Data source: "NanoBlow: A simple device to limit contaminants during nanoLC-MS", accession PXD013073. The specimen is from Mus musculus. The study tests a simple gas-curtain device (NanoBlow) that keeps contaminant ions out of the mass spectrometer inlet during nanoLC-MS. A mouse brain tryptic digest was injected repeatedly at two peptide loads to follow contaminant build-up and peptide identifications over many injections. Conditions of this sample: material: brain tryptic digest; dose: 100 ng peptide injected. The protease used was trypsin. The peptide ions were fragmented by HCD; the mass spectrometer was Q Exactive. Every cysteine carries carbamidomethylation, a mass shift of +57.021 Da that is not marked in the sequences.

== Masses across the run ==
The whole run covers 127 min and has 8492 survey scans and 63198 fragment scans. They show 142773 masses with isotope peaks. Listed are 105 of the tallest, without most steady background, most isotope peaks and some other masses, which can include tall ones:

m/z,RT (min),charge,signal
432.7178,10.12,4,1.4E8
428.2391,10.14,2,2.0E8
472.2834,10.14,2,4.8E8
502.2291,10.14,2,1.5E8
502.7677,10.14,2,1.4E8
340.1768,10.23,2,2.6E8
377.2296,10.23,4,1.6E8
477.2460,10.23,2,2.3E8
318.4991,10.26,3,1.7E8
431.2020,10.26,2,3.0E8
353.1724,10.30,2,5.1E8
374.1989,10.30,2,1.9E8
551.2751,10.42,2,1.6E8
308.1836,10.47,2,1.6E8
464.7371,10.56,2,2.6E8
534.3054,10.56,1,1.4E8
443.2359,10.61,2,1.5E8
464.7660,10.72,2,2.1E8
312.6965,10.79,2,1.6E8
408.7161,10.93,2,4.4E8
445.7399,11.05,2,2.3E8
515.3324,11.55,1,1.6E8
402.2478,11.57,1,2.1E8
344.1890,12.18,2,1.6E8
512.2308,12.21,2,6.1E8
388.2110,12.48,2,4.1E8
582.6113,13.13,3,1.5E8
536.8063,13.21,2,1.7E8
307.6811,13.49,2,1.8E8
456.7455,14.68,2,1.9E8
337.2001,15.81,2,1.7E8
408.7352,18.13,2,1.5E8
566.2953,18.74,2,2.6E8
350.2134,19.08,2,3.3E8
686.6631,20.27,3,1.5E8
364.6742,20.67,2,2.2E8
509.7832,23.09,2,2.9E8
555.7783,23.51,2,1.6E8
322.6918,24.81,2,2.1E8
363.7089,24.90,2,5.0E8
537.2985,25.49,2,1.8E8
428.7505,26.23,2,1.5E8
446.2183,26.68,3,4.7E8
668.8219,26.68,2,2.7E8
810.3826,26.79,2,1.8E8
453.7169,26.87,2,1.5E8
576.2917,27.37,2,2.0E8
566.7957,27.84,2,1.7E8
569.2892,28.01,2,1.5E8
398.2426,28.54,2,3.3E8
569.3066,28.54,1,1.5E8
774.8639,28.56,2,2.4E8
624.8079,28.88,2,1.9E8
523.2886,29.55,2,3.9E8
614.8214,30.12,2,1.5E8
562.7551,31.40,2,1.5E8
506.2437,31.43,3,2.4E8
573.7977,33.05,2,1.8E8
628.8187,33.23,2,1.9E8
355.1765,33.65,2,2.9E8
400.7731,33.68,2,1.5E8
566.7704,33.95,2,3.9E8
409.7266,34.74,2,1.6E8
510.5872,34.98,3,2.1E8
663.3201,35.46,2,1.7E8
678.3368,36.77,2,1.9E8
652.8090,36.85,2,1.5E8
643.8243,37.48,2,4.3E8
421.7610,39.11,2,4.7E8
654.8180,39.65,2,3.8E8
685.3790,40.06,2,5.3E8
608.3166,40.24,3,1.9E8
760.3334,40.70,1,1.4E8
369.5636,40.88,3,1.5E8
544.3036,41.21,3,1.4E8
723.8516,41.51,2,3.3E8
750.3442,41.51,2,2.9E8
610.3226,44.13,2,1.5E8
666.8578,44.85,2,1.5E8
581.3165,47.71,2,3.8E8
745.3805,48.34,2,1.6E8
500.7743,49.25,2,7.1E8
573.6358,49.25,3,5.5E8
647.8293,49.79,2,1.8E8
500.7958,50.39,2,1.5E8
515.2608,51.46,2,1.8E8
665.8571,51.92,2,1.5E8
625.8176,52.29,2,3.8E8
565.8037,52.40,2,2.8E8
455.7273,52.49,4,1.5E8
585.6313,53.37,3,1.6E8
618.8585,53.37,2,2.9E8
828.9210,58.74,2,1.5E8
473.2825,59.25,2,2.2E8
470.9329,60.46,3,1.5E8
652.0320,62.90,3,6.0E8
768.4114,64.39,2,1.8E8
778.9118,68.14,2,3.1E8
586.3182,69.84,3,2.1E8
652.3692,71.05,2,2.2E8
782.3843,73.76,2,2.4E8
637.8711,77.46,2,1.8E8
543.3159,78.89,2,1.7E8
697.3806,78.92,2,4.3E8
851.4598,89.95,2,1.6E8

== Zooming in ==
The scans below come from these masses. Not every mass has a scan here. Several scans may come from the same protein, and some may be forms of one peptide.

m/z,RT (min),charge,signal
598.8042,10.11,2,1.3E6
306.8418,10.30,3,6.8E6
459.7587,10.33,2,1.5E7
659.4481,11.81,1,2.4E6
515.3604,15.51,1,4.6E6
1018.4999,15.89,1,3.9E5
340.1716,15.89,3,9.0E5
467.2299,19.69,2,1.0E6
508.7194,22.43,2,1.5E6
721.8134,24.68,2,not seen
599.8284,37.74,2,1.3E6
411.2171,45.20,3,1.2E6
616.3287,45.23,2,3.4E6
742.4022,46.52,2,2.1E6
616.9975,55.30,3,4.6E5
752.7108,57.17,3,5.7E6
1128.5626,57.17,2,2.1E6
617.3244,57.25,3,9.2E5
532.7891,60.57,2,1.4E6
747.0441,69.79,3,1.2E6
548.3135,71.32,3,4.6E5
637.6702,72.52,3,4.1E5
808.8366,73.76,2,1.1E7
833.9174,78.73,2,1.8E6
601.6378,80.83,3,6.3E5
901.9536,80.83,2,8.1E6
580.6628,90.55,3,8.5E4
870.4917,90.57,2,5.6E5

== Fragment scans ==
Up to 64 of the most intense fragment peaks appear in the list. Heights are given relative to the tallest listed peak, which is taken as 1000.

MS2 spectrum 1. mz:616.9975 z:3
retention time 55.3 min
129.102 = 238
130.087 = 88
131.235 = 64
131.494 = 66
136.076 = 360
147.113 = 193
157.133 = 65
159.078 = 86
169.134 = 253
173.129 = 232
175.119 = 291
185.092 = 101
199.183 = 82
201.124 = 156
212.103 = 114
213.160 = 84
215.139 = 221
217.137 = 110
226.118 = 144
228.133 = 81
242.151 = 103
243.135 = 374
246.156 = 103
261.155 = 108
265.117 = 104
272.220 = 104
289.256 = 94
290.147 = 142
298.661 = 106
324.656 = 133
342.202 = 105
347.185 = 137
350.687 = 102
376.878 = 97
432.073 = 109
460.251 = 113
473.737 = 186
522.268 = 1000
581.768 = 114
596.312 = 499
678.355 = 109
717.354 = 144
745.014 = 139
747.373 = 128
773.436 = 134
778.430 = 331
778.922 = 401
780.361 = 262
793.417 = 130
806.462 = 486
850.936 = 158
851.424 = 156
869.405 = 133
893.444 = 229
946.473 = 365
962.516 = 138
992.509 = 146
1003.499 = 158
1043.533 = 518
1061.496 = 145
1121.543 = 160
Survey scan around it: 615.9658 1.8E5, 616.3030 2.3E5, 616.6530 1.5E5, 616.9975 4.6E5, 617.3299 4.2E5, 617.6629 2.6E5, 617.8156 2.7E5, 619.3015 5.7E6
Candidate: KPAQGNPLPPQIFNGDR
Estimated confidence: 0.90
What each peak is: y1 at 175.119, y2 at 290.147, y8 at 946.473, y8 2+ at 473.737, y9 at 1043.533, y9 2+ at 522.268, b6 at 596.312, b6 2+ at 298.661, b7 2+ at 347.185, b8 at 806.462

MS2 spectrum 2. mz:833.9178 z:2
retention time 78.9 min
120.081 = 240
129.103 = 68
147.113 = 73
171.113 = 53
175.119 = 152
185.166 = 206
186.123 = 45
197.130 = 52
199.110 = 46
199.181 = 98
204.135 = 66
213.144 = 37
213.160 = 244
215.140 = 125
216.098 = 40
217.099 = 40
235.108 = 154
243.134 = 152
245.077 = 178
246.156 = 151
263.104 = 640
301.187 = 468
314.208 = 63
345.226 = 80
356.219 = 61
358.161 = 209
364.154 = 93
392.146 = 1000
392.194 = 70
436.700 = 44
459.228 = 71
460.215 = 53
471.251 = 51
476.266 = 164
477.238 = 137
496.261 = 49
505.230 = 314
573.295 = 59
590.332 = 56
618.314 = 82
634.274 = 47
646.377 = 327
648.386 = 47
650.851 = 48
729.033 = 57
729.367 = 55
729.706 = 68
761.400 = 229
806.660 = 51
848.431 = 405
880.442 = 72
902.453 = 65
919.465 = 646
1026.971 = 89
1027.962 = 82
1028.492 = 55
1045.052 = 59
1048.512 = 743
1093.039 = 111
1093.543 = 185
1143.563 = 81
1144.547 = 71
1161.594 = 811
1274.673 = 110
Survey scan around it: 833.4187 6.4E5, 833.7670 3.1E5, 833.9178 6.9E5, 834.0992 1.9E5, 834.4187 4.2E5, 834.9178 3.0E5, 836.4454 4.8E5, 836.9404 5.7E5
Candidate: unknown
Seems to contain ions of: FDEILEASDGIMVAR, charge 2, m/z 833.41; its peaks: y1 at 175.119, y2 at 246.156, b2 at 263.104, y3 at 345.226, b3 at 392.146, y4 at 476.266, b4 at 505.230, b5 at 618.314, y7 at 761.400, y8 at 848.431, y9 at 919.465, y10 at 1048.512, y11 at 1161.594, y12 at 1274.673

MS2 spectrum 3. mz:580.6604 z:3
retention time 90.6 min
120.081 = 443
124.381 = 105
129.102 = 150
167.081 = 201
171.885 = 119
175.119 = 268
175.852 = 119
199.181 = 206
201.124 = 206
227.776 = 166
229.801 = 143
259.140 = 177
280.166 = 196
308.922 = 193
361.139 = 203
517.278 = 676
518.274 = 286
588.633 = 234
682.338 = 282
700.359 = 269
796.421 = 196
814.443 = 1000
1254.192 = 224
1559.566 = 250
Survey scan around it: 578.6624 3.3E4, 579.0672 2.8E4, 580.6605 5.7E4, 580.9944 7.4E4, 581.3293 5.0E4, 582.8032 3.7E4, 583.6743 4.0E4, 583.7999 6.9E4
Candidate: LIGSVDDLLPSLPASSR
Estimated confidence: 0.90
What each peak is: y1 at 175.119, y5 at 517.278, y5 2+ at 259.140, y8 at 814.443, b7-H2O at 682.338, a2 at 199.181, SL internal at 201.124

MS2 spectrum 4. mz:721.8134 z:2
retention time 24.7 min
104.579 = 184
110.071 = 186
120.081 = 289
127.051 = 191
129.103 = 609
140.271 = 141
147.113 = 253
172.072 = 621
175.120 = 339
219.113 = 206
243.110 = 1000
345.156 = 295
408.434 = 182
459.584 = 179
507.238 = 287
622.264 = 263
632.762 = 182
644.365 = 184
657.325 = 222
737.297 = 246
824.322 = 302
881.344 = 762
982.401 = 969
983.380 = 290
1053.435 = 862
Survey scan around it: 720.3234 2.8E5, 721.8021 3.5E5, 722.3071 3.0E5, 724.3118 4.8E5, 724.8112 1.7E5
Candidate: GNAFATGSDDATCR
Estimated confidence: 0.99
What each peak is: y1 at 175.120, y4 at 507.238, y5 at 622.264, y6 at 737.297, y7 at 824.322, y8 at 881.344, y9 at 982.401, y10 at 1053.435, b2 at 172.072, b3 at 243.110, AF internal at 219.113, immonium F at 120.081

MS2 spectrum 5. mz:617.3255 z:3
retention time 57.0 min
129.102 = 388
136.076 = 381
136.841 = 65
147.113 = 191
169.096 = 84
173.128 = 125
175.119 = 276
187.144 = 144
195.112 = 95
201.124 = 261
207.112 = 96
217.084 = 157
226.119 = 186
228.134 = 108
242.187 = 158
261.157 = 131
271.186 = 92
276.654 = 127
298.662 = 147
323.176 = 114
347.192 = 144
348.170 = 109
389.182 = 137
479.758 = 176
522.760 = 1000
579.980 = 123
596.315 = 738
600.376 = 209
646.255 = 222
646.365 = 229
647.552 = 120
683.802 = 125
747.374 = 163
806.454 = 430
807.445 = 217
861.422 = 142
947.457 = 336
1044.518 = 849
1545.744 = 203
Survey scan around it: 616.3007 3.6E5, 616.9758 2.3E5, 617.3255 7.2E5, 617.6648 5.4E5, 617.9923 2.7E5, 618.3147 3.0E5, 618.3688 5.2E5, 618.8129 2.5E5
Compared with scan 1, the neutral mass is about 0.98 Da heavier. The peaks in common include scan 1's b6, b6 2+, b7 2+, b8 and y1. Shifted by that mass, divided by the ion's charge: scan 1's y8 to 947.457, y9 to 1044.518, y9 2+ to 522.760.
Candidate: KPAQGNPLPPQIFN[Deamidated]GDR
Estimated confidence: 0.80
Alternative assignments: KPAQGNPLPPQ[Deamidated]IFNGDR (0.10)
What each peak is under the best match: y1 at 175.119, y8 at 947.457, y9 at 1044.518, y9 2+ at 522.760, b6 at 596.315, b6 2+ at 298.662, b7 2+ at 347.192, b8 at 806.454, PA internal at 169.096, PP internal at 195.112, PQ internal at 226.119

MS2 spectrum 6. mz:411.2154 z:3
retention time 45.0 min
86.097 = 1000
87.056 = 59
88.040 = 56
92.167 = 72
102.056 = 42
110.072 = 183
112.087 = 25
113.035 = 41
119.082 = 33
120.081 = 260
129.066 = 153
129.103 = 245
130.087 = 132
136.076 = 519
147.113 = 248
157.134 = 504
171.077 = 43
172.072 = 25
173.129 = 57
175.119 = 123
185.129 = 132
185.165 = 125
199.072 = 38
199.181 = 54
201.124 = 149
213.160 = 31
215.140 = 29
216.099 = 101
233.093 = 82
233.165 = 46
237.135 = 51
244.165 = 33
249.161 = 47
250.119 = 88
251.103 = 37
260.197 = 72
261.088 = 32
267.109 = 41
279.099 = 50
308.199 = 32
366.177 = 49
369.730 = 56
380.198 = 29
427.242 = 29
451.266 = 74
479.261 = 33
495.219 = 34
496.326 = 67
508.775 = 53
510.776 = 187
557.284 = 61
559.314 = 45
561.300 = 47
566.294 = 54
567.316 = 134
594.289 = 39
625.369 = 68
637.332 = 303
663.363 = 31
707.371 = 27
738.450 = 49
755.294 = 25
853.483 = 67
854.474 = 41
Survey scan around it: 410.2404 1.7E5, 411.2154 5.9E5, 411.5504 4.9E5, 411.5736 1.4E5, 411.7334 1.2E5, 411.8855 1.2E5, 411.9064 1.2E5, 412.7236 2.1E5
Candidate: TNYDIEHVIK
Estimated confidence: 0.99
What each peak is: y1 at 147.113, y2 at 260.197, y4 at 496.326, y5 at 625.369, y6 at 738.450, y6 2+ at 369.730, y7 at 853.483, y7 2+ at 427.242, y8 2+ at 508.775, b2 at 216.099, y1-H2O at 129.103, y1-NH3 at 130.087, y9-NH3 2+ at 557.284, b2-NH3 at 199.072, VI-CO internal at 185.165, VI internal at 213.160, HV internal at 237.135, YD-CO internal at 251.103, EH internal at 267.109, YD internal at 279.099, EHV internal at 366.177, IEHV internal at 479.261, DIEH internal at 495.219, immonium L/I at 86.097, immonium N at 87.056, immonium D at 88.040, immonium E at 102.056, immonium H at 110.072, immonium Y at 136.076

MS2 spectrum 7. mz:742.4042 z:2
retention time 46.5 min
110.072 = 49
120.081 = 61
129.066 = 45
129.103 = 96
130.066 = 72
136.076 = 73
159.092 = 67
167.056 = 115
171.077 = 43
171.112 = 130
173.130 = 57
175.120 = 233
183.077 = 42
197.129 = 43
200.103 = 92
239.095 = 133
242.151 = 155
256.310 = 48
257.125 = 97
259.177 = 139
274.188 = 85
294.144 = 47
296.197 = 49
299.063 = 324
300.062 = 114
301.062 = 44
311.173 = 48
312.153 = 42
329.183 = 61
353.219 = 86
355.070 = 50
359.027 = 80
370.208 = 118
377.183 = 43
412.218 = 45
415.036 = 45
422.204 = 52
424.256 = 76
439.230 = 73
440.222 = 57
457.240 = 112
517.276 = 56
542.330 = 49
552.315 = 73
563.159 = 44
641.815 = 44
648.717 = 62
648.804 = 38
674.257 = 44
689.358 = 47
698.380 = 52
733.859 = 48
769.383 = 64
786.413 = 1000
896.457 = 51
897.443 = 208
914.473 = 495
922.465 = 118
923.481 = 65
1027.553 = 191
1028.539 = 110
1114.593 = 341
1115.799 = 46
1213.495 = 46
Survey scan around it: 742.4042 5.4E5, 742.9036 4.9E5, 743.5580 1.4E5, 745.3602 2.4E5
Candidate: LGAQSIQPTANLDR
Estimated confidence: 0.99
What each peak is: y1 at 175.120, y4 at 517.276, y6 at 689.358, y7 at 786.413, y8 at 914.473, y9 at 1027.553, y10 at 1114.593, b2 at 171.112, b3 at 242.151, b4 at 370.208, b5 at 457.240, b7 at 698.380, y7-NH3 at 769.383, y8-H2O at 896.457, y8-NH3 at 897.443, b5-H2O at 439.230, b5-NH3 at 440.222, b6-H2O at 552.315, GA internal at 129.066, AQ internal at 200.103, GAQ internal at 257.125, QSI-H2O internal at 311.173, QSI internal at 329.183

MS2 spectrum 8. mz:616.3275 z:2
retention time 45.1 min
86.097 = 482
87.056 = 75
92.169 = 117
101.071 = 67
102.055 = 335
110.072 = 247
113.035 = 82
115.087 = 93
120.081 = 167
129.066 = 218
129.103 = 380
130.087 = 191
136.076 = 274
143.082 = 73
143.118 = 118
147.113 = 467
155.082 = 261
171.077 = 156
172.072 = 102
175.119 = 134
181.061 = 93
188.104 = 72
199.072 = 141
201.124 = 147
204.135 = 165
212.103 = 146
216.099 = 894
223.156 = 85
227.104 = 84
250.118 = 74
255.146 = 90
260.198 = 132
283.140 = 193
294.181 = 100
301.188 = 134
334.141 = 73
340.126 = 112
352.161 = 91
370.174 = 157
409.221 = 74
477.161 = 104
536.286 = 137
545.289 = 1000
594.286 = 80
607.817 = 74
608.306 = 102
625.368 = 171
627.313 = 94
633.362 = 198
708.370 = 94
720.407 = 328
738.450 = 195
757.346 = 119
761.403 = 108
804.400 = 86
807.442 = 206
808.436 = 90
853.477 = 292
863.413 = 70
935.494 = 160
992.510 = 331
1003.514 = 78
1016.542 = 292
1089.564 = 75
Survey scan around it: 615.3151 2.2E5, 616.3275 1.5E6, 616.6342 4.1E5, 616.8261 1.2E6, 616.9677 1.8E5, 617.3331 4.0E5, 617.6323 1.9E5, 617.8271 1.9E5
The same neutral mass as scan 6, at another charge and at about the same time. The peaks in common include that scan's b2, y1, y2, y5, y6 and y7.
Candidate: TNYDIEHVIK
Estimated confidence: 0.99
What each peak is: y1 at 147.113, y2 at 260.198, y5 at 625.368, y6 at 738.450, y7 at 853.477, y8 at 1016.542, b2 at 216.099, y1-H2O at 129.103, y1-NH3 at 130.087, b2-NH3 at 199.072, b4-NH3 at 477.161, a2 at 188.104, immonium L/I at 86.097, immonium N at 87.056, immonium E at 102.055, immonium H at 110.072, immonium Y at 136.076

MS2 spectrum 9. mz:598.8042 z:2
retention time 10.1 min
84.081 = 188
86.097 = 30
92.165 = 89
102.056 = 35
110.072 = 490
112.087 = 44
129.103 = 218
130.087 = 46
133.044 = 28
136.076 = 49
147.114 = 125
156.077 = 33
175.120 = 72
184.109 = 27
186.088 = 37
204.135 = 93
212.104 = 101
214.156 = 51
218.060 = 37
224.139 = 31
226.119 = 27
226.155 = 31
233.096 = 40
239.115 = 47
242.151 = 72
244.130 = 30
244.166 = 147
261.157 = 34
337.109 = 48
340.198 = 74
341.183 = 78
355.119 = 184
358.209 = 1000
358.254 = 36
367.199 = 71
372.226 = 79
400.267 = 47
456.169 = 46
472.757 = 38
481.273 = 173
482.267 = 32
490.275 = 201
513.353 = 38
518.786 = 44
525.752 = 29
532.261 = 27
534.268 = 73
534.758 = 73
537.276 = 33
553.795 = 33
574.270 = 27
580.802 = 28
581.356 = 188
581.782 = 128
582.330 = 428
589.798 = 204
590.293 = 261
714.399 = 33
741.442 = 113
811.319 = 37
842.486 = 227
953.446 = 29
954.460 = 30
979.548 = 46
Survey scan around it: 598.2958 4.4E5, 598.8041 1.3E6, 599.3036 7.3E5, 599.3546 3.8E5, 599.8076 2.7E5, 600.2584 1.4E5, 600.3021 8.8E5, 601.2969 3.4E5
Candidate: CGHTNNLRPK
Estimated confidence: 0.99
What each peak is: y1 at 147.114, y2 at 244.166, y3 at 400.267, y4 at 513.353, y6 at 741.442, y7 at 842.486, y8 at 979.548, y8 2+ at 490.275, y9 2+ at 518.786, b2 at 218.060, b3 at 355.119, b4 at 456.169, b8 at 953.446, b9 2+ at 525.752, y1-H2O at 129.103, y1-NH3 at 130.087, y2-H2O at 226.155, y8-H2O 2+ at 481.273, b3-H2O at 337.109, a1 at 133.044, parent-H2O 2+ at 589.798, parent-NH3 2+ at 590.293, immonium K-NH3 at 84.081, immonium L/I at 86.097, immonium H at 110.072, immonium R-NH3 at 112.087

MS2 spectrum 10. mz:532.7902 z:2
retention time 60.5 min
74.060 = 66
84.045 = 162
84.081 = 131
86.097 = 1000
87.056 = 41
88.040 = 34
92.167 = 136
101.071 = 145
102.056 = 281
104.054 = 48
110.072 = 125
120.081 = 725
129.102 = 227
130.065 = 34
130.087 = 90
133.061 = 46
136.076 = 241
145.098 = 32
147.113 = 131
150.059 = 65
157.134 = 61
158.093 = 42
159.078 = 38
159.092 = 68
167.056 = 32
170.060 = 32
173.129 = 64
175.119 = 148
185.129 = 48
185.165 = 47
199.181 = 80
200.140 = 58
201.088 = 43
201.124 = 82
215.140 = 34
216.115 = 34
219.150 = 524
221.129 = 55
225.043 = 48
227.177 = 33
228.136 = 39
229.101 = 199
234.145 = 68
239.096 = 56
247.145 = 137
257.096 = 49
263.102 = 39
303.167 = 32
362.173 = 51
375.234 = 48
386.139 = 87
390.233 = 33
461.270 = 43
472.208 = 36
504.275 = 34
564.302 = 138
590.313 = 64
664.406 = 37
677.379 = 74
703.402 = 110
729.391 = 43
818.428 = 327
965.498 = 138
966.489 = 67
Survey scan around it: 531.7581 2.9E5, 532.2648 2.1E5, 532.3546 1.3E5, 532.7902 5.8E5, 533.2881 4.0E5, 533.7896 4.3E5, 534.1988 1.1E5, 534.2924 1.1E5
Candidate: VFDLENLSK
Estimated confidence: 0.99
What each peak is: y1 at 147.113, y2 at 234.145, y4 at 461.270, y5 at 590.313, y6 at 703.402, y7 at 818.428, y8 at 965.498, b2 at 247.145, b3 at 362.173, y1-H2O at 129.102, y1-NH3 at 130.087, a2 at 219.150, LS-CO internal at 173.129, NL-CO internal at 200.140, LS internal at 201.124, NL internal at 228.136, FD internal at 263.102, DLEN internal at 472.208, immonium E-H2O at 84.045, immonium K-NH3 at 84.081, immonium L/I at 86.097, immonium N at 87.056, immonium D at 88.040, immonium E at 102.056, immonium F at 120.081

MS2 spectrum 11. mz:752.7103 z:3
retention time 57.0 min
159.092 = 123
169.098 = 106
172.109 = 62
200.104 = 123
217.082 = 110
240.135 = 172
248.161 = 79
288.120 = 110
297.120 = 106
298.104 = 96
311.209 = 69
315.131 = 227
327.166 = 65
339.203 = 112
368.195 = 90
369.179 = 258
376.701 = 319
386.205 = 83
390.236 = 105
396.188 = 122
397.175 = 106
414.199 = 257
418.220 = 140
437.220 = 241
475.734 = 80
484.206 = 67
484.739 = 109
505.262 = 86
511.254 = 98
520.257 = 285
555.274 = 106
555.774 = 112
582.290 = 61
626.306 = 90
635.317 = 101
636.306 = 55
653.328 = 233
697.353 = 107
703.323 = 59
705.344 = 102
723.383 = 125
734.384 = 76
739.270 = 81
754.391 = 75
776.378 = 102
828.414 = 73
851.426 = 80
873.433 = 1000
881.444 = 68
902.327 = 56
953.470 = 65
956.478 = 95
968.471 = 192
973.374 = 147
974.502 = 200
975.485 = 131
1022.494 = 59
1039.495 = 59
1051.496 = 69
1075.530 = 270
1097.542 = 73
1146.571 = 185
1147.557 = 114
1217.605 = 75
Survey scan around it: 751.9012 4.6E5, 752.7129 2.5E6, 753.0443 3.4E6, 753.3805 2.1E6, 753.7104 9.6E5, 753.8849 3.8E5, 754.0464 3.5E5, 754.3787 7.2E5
Candidate: QADVPAAVTDAAATTPAAEDAATK
Estimated confidence: 0.99
What each peak is: y2 at 248.161, y4 at 390.236, y5 at 505.262, y7 at 705.344, y8 at 776.378, y9 at 873.433, y9 2+ at 437.220, y11 at 1075.530, y12 at 1146.571, y13 at 1217.605, b2 at 200.104, b3 at 315.131, b4 at 414.199, b5 at 511.254, b6 at 582.290, b7 at 653.328, b10 at 968.471, y10-H2O at 956.478, b3-H2O at 297.120, b3-NH3 at 298.104, b4-H2O at 396.188, b4-NH3 at 397.175, b7-H2O at 635.317, b7-NH3 at 636.306, b8-H2O at 734.384, a2 at 172.109, a4 at 386.205, PA internal at 169.098, TD internal at 217.082, PAA internal at 240.135, TDA internal at 288.120, VPAA internal at 339.203, PAAE internal at 369.179, PAAED internal at 484.206

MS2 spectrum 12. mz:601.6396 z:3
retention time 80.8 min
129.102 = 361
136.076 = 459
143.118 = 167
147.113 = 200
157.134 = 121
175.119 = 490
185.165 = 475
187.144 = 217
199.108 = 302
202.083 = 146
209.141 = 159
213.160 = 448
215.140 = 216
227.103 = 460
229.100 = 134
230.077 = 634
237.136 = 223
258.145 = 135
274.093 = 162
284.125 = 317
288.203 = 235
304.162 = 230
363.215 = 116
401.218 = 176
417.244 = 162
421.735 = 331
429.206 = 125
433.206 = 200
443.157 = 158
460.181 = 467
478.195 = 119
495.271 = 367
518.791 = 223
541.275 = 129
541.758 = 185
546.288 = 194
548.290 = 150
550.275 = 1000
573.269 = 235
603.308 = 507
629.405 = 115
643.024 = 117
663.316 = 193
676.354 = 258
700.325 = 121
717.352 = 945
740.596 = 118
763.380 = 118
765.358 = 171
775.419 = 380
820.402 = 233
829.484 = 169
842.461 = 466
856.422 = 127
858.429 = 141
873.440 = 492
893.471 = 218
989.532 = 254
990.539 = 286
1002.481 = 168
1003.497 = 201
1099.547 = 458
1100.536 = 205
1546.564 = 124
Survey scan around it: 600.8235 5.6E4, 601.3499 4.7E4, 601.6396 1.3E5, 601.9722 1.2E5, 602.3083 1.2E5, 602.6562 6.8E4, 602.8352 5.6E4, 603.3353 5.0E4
Candidate: DNFTLIPEGVNGIEER
Estimated confidence: 0.99
What each peak is: y1 at 175.119, y2 at 304.162, y3 at 433.206, y4 at 546.288, y5 at 603.308, y6 at 717.352, y8 at 873.440, y9 at 1002.481, y10 at 1099.547, y10 2+ at 550.275, b2 at 230.077, b4 at 478.195, y6-NH3 at 700.325, y8-NH3 at 856.422, y10-H2O 2+ at 541.275, y10-NH3 2+ at 541.758, b4-H2O at 460.181, b5-H2O at 573.269, a2 at 202.083, PEG internal at 284.125

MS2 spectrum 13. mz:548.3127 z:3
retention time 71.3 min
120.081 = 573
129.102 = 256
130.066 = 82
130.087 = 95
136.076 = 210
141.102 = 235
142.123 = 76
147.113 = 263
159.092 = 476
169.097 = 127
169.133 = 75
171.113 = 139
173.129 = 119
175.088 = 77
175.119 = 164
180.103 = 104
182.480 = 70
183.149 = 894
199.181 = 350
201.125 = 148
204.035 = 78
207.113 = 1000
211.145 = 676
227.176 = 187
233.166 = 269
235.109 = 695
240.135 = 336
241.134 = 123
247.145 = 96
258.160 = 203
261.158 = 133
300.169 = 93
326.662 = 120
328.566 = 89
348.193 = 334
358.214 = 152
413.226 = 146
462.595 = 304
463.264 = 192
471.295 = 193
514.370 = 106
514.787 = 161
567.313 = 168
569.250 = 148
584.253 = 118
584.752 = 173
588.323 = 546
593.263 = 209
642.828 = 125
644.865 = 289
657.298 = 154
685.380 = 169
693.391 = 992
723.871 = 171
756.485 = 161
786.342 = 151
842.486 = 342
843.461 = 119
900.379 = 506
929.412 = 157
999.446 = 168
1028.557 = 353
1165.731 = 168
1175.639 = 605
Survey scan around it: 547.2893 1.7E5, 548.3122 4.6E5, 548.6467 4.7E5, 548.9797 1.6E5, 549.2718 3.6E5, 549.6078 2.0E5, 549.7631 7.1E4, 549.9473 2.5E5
Candidate: GSIPIFWSQRPNLK
Estimated confidence: 0.99
What each peak is: y1 at 147.113, y4 at 471.295, y7 at 842.486, y8 at 1028.557, y8 2+ at 514.787, y9 at 1175.639, y9 2+ at 588.323, y10 2+ at 644.865, y11 2+ at 693.391, y11 3+ at 462.595, y1-H2O at 129.102, y1-NH3 at 130.087, b3-H2O at 240.135, PIF internal at 358.214, immonium F at 120.081, immonium W at 159.092

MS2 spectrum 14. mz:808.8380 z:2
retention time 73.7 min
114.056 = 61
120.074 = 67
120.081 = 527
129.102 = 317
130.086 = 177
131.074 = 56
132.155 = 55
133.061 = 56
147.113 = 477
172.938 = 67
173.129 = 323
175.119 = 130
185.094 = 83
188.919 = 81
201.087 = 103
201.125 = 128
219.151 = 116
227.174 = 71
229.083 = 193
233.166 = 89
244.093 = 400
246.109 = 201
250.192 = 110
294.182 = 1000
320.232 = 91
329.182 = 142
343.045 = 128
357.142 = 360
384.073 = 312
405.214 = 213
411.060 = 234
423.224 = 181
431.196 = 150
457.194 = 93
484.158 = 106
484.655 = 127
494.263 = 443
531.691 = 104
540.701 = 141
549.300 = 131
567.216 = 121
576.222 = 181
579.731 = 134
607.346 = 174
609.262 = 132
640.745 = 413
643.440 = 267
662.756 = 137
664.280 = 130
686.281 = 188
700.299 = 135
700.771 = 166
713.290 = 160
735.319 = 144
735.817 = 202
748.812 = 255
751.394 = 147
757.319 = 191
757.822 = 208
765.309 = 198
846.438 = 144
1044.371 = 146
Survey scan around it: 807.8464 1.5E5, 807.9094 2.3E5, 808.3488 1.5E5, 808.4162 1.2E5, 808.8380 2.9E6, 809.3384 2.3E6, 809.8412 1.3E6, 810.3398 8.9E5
Candidate: none found

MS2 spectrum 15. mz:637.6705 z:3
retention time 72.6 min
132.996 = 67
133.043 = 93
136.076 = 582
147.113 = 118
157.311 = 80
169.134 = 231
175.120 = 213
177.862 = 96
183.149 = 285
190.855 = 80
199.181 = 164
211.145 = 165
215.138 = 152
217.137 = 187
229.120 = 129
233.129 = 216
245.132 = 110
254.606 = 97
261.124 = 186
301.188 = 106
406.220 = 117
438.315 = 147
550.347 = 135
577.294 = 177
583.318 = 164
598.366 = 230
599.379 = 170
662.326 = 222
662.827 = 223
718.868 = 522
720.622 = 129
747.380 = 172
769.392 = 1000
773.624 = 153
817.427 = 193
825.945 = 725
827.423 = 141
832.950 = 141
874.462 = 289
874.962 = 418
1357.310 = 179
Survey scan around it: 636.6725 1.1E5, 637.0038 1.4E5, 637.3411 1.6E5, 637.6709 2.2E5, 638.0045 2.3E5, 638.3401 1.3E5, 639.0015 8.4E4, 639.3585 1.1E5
Candidate: YPLTISQMQIEEFRR
Estimated confidence: 0.90
What each peak is: y1 at 175.120, y10 2+ at 662.326, y11 2+ at 718.868, y12 2+ at 769.392, y13 2+ at 825.945, y14 2+ at 874.462, b2 at 261.124, y13-NH3 2+ at 817.427, a2 at 233.129, PL-CO internal at 183.149, PL internal at 211.145, LT internal at 215.138, immonium Y at 136.076, y10 2+ isotope at 662.827, y14 2+ isotope at 874.962

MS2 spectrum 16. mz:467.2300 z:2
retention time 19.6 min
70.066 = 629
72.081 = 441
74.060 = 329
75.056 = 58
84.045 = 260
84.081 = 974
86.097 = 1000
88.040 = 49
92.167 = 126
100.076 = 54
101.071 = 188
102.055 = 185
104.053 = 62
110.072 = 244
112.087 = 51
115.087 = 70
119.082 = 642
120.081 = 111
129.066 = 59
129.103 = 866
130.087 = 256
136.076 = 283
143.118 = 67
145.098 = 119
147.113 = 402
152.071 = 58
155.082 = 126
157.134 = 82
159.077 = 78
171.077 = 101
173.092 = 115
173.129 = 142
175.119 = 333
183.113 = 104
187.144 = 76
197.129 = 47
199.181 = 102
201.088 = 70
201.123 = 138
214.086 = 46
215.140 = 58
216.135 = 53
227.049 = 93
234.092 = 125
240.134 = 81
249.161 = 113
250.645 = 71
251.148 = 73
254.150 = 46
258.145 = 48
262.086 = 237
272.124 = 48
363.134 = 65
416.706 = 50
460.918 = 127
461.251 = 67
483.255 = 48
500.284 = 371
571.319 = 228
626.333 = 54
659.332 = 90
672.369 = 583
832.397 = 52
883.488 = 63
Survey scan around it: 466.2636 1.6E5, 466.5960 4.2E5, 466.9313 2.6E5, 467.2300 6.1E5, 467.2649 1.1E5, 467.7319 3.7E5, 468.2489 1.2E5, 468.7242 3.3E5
Candidate: TCTAPLDR
Estimated confidence: 0.99
What each peak is: y1 at 175.119, y4 at 500.284, y4 2+ at 250.645, y5 at 571.319, y6 at 672.369, y7 at 832.397, y7 2+ at 416.706, b2 at 262.086, b3 at 363.134, y4-NH3 at 483.255, a1 at 74.060, a2 at 234.092, immonium P at 70.066, immonium L/I at 86.097, immonium D at 88.040, immonium R-NH3 at 112.087

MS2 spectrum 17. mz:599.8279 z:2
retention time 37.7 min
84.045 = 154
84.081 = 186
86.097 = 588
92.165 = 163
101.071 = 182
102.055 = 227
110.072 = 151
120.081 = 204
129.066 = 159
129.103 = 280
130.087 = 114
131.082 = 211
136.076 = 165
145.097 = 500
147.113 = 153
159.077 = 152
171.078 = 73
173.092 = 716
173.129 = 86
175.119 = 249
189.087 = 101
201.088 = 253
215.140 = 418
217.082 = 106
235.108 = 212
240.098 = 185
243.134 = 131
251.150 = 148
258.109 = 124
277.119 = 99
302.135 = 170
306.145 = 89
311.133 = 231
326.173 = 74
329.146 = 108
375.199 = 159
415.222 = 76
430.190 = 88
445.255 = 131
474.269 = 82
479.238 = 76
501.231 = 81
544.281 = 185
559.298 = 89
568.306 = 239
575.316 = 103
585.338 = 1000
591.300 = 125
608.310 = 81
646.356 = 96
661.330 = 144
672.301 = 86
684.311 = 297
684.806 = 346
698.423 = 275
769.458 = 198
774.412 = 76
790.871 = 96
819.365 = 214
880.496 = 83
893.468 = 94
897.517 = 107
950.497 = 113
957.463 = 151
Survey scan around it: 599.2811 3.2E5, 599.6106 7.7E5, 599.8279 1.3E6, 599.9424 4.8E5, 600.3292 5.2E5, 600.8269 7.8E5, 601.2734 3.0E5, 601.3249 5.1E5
Candidate: TAEQALPLGNGK
Estimated confidence: 0.99
What each peak is: y1 at 147.113, y4 at 375.199, y6 at 585.338, y7 at 698.423, y8 at 769.458, y9 at 897.517, b2 at 173.092, b3 at 302.135, b4 at 430.190, b5 at 501.231, y1-H2O at 129.103, y1-NH3 at 130.087, y6-NH3 at 568.306, y9-NH3 at 880.496, a2 at 145.097, AEQ-H2O internal at 311.133, AEQ internal at 329.146, immonium E-H2O at 84.045, immonium K-NH3 at 84.081, immonium L/I at 86.097, immonium Q at 101.071, immonium E at 102.055

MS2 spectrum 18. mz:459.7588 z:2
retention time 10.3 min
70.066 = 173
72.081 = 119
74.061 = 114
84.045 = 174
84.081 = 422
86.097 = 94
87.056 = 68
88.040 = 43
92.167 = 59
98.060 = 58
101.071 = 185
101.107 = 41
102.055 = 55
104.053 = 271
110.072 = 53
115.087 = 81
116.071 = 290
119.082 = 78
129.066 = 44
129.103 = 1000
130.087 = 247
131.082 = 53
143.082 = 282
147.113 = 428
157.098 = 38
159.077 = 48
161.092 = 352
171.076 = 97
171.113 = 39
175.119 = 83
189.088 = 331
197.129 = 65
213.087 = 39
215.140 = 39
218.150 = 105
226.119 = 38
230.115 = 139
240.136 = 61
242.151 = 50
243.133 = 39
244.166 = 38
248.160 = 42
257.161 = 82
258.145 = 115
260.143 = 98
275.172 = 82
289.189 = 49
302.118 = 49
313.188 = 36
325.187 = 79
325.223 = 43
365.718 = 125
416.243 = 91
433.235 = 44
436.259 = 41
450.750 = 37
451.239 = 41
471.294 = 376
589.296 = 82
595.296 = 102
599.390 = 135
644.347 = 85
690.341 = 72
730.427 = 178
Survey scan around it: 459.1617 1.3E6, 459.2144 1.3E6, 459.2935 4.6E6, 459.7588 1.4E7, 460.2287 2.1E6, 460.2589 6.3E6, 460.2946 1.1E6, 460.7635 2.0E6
Candidate: STMKPVQK
Estimated confidence: 0.99
What each peak is: y1 at 147.113, y2 at 275.172, y4 at 471.294, y5 at 599.390, y6 at 730.427, y6 2+ at 365.718, y7 2+ at 416.243, b2 at 189.088, b6 at 644.347, y1-H2O at 129.103, y1-NH3 at 130.087, y2-H2O at 257.161, y2-NH3 at 258.145, b2-H2O at 171.076, b3-H2O at 302.118, a2 at 161.092, parent-H2O 2+ at 450.750, PV internal at 197.129, MK internal at 260.143, PVQ internal at 325.187, KPV internal at 325.223, immonium P at 70.066, immonium V at 72.081, immonium T at 74.061, immonium Q-NH3 at 84.045, immonium K-NH3 at 84.081, immonium Q at 101.071, immonium K at 101.107, immonium M at 104.053

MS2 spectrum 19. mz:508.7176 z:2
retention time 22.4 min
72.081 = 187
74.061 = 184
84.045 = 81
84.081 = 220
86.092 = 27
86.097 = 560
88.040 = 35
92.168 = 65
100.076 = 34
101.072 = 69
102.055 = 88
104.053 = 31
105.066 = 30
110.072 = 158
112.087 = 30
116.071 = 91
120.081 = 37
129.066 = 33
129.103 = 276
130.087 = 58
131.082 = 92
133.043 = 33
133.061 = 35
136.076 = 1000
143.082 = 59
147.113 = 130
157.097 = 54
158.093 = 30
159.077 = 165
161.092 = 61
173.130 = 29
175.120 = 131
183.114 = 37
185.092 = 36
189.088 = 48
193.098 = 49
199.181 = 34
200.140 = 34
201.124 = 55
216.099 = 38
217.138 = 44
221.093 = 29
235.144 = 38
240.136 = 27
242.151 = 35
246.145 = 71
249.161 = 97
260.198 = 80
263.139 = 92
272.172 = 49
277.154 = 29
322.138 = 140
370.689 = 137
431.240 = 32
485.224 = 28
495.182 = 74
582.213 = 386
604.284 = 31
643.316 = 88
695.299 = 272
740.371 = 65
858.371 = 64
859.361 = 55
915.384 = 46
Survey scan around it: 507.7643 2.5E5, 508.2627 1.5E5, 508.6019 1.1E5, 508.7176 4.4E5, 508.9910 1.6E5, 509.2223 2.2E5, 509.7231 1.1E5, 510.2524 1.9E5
Candidate: TGYLSCCR
Estimated confidence: 0.99
What each peak is: y1 at 175.120, y3 at 495.182, y4 at 582.213, y5 at 695.299, y7 at 915.384, b2 at 159.077, b3 at 322.138, y1-NH3 at 158.093, a1 at 74.061, a2 at 131.082, LS-CO internal at 173.130, LS-H2O internal at 183.114, GY-CO internal at 193.098, LS internal at 201.124, GY internal at 221.093, YL-CO internal at 249.161, YL internal at 277.154, immonium L/I at 86.097, immonium R-NH3 at 112.087, immonium C(cam) at 133.043, immonium Y at 136.076

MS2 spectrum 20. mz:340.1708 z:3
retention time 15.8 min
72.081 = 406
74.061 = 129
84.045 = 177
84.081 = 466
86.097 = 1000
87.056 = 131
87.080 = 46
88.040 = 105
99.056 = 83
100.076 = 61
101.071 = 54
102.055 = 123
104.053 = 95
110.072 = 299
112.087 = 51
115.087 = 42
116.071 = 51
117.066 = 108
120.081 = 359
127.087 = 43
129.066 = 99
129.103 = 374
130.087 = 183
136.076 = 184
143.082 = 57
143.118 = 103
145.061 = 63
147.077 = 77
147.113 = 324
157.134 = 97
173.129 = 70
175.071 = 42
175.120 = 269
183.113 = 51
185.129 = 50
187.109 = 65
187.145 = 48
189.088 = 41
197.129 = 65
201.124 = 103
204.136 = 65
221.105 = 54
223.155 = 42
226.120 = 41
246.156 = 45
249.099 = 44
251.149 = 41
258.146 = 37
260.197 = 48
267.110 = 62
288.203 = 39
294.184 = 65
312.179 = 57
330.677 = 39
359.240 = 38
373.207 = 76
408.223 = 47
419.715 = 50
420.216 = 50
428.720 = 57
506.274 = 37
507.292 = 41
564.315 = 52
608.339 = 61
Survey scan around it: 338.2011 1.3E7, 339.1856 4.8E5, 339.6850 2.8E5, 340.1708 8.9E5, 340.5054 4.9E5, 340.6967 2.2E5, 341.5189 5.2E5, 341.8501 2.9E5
Candidate: GSEHTVNFK
Estimated confidence: 0.99
What each peak is: y1 at 147.113, y1 2+ at 74.061, y2 at 294.184, y3 at 408.223, y4 at 507.292, y5 at 608.339, y6 2+ at 373.207, b2 at 145.061, y1-H2O at 129.103, y1-NH3 at 130.087, y7-H2O 2+ at 428.720, a2 at 117.066, immonium V at 72.081, immonium E-H2O at 84.045, immonium K-NH3 at 84.081, immonium N at 87.056, immonium E at 102.055, immonium H at 110.072, immonium F at 120.081

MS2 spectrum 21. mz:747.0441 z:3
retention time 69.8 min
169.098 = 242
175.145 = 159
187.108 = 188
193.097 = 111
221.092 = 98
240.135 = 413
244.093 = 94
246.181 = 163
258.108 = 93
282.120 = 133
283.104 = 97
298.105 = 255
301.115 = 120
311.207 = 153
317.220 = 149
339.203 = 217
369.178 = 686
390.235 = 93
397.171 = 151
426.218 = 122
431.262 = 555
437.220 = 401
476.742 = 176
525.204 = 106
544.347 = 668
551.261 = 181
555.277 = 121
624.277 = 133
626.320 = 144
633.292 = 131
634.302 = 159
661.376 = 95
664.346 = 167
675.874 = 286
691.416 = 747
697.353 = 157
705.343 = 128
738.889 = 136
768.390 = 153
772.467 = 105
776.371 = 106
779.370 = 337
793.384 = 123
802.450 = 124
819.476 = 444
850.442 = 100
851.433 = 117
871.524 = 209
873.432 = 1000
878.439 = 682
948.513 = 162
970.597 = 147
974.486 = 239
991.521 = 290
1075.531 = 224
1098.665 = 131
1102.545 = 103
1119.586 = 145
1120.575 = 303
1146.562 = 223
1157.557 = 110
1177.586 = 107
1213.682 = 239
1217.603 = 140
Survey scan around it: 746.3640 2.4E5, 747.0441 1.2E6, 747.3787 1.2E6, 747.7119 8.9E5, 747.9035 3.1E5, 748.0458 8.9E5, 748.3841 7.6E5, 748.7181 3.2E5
Compared with scan 11, this peptide measures about 17.00 Da lighter. The peaks in common include that scan's y4, y7, y8, y9, y9 2+, y11, y12 and y13.
Candidate: [Gln->pyro-Glu]-QADVPAAVTDAAATTPAAEDAATK
Estimated confidence: 0.90
What each peak is: y4 at 390.235, y6 at 634.302, y7 at 705.343, y8 at 776.371, y9 at 873.432, y9 2+ at 437.220, y10 at 974.486, y11 at 1075.531, y12 at 1146.562, y13 at 1217.603, b3 at 298.105, b4 at 397.171, y4-NH3 2+ at 187.108, y17-H2O 2+ at 793.384, a4 at 369.178, PAA internal at 240.135, DAA internal at 258.108, VPAA internal at 339.203, PAAVTD internal at 555.277

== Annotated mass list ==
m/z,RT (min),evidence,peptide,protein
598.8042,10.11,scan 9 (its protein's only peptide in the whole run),CGHTNNLRPK,Uba52 (rests on one peptide)
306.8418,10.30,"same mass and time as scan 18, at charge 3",STMKPVQK,Hspa5
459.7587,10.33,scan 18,STMKPVQK,Hspa5
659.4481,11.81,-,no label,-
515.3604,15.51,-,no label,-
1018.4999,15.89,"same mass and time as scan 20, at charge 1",GSEHTVNFK,Ca8
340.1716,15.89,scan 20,GSEHTVNFK,Ca8
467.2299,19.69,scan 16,TCTAPLDR,Slc25a25 (or a close relative)
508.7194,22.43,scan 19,TGYLSCCR,Gnb1 (or a close relative)
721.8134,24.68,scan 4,GNAFATGSDDATCR,Gnb1
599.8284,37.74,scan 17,TAEQALPLGNGK,Slc6a11
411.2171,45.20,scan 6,TNYDIEHVIK,Anxa6
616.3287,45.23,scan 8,TNYDIEHVIK,Anxa6
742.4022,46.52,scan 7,LGAQSIQPTANLDR,Ptk2b
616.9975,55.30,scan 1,KPAQGNPLPPQIFNGDR,Sh3bgrl2
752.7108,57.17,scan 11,QADVPAAVTDAAATTPAAEDAATK,Gap43
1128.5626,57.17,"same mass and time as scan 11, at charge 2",QADVPAAVTDAAATTPAAEDAATK,Gap43
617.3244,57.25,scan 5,KPAQGNPLPPQIFN[Deamidated]GDR (site uncertain),Sh3bgrl2
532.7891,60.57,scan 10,VFDLENLSK,Aspa
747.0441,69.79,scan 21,[Gln->pyro-Glu]-QADVPAAVTDAAATTPAAEDAATK,Gap43
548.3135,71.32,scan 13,GSIPIFWSQRPNLK,Sacm1l
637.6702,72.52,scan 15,YPLTISQMQIEEFRR,Ca8
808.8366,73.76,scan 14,no label,-
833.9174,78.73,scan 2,no label,-
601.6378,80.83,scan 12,DNFTLIPEGVNGIEER,Crmp1 (or a close relative)
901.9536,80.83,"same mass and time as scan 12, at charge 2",DNFTLIPEGVNGIEER,Crmp1 (or a close relative)
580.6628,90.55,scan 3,LIGSVDDLLPSLPASSR,Ptk2b
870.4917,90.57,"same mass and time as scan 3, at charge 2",LIGSVDDLLPSLPASSR,Ptk2b

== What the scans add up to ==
- Scans 3 and 7: 2 peptides of Protein-tyrosine kinase 2-beta (Ptk2b, Q9QVP9). These scans cover residues 862-875 and 920-936 of its 1009 residues.
- Scans 4 and 19: 2 peptides of Guanine nucleotide-binding protein G(I)/G(S)/G(T) subunit beta-1 (Gnb1, P62874). These scans cover residues 143-150 and 238-251 of its 340 residues. 1 of the peptides could also come from a close relative.
- Scans 15 and 20: 2 peptides of Carbonic anhydrase-related protein (Ca8, P28651). These scans cover residues 127-135 and 239-253 of its 291 residues.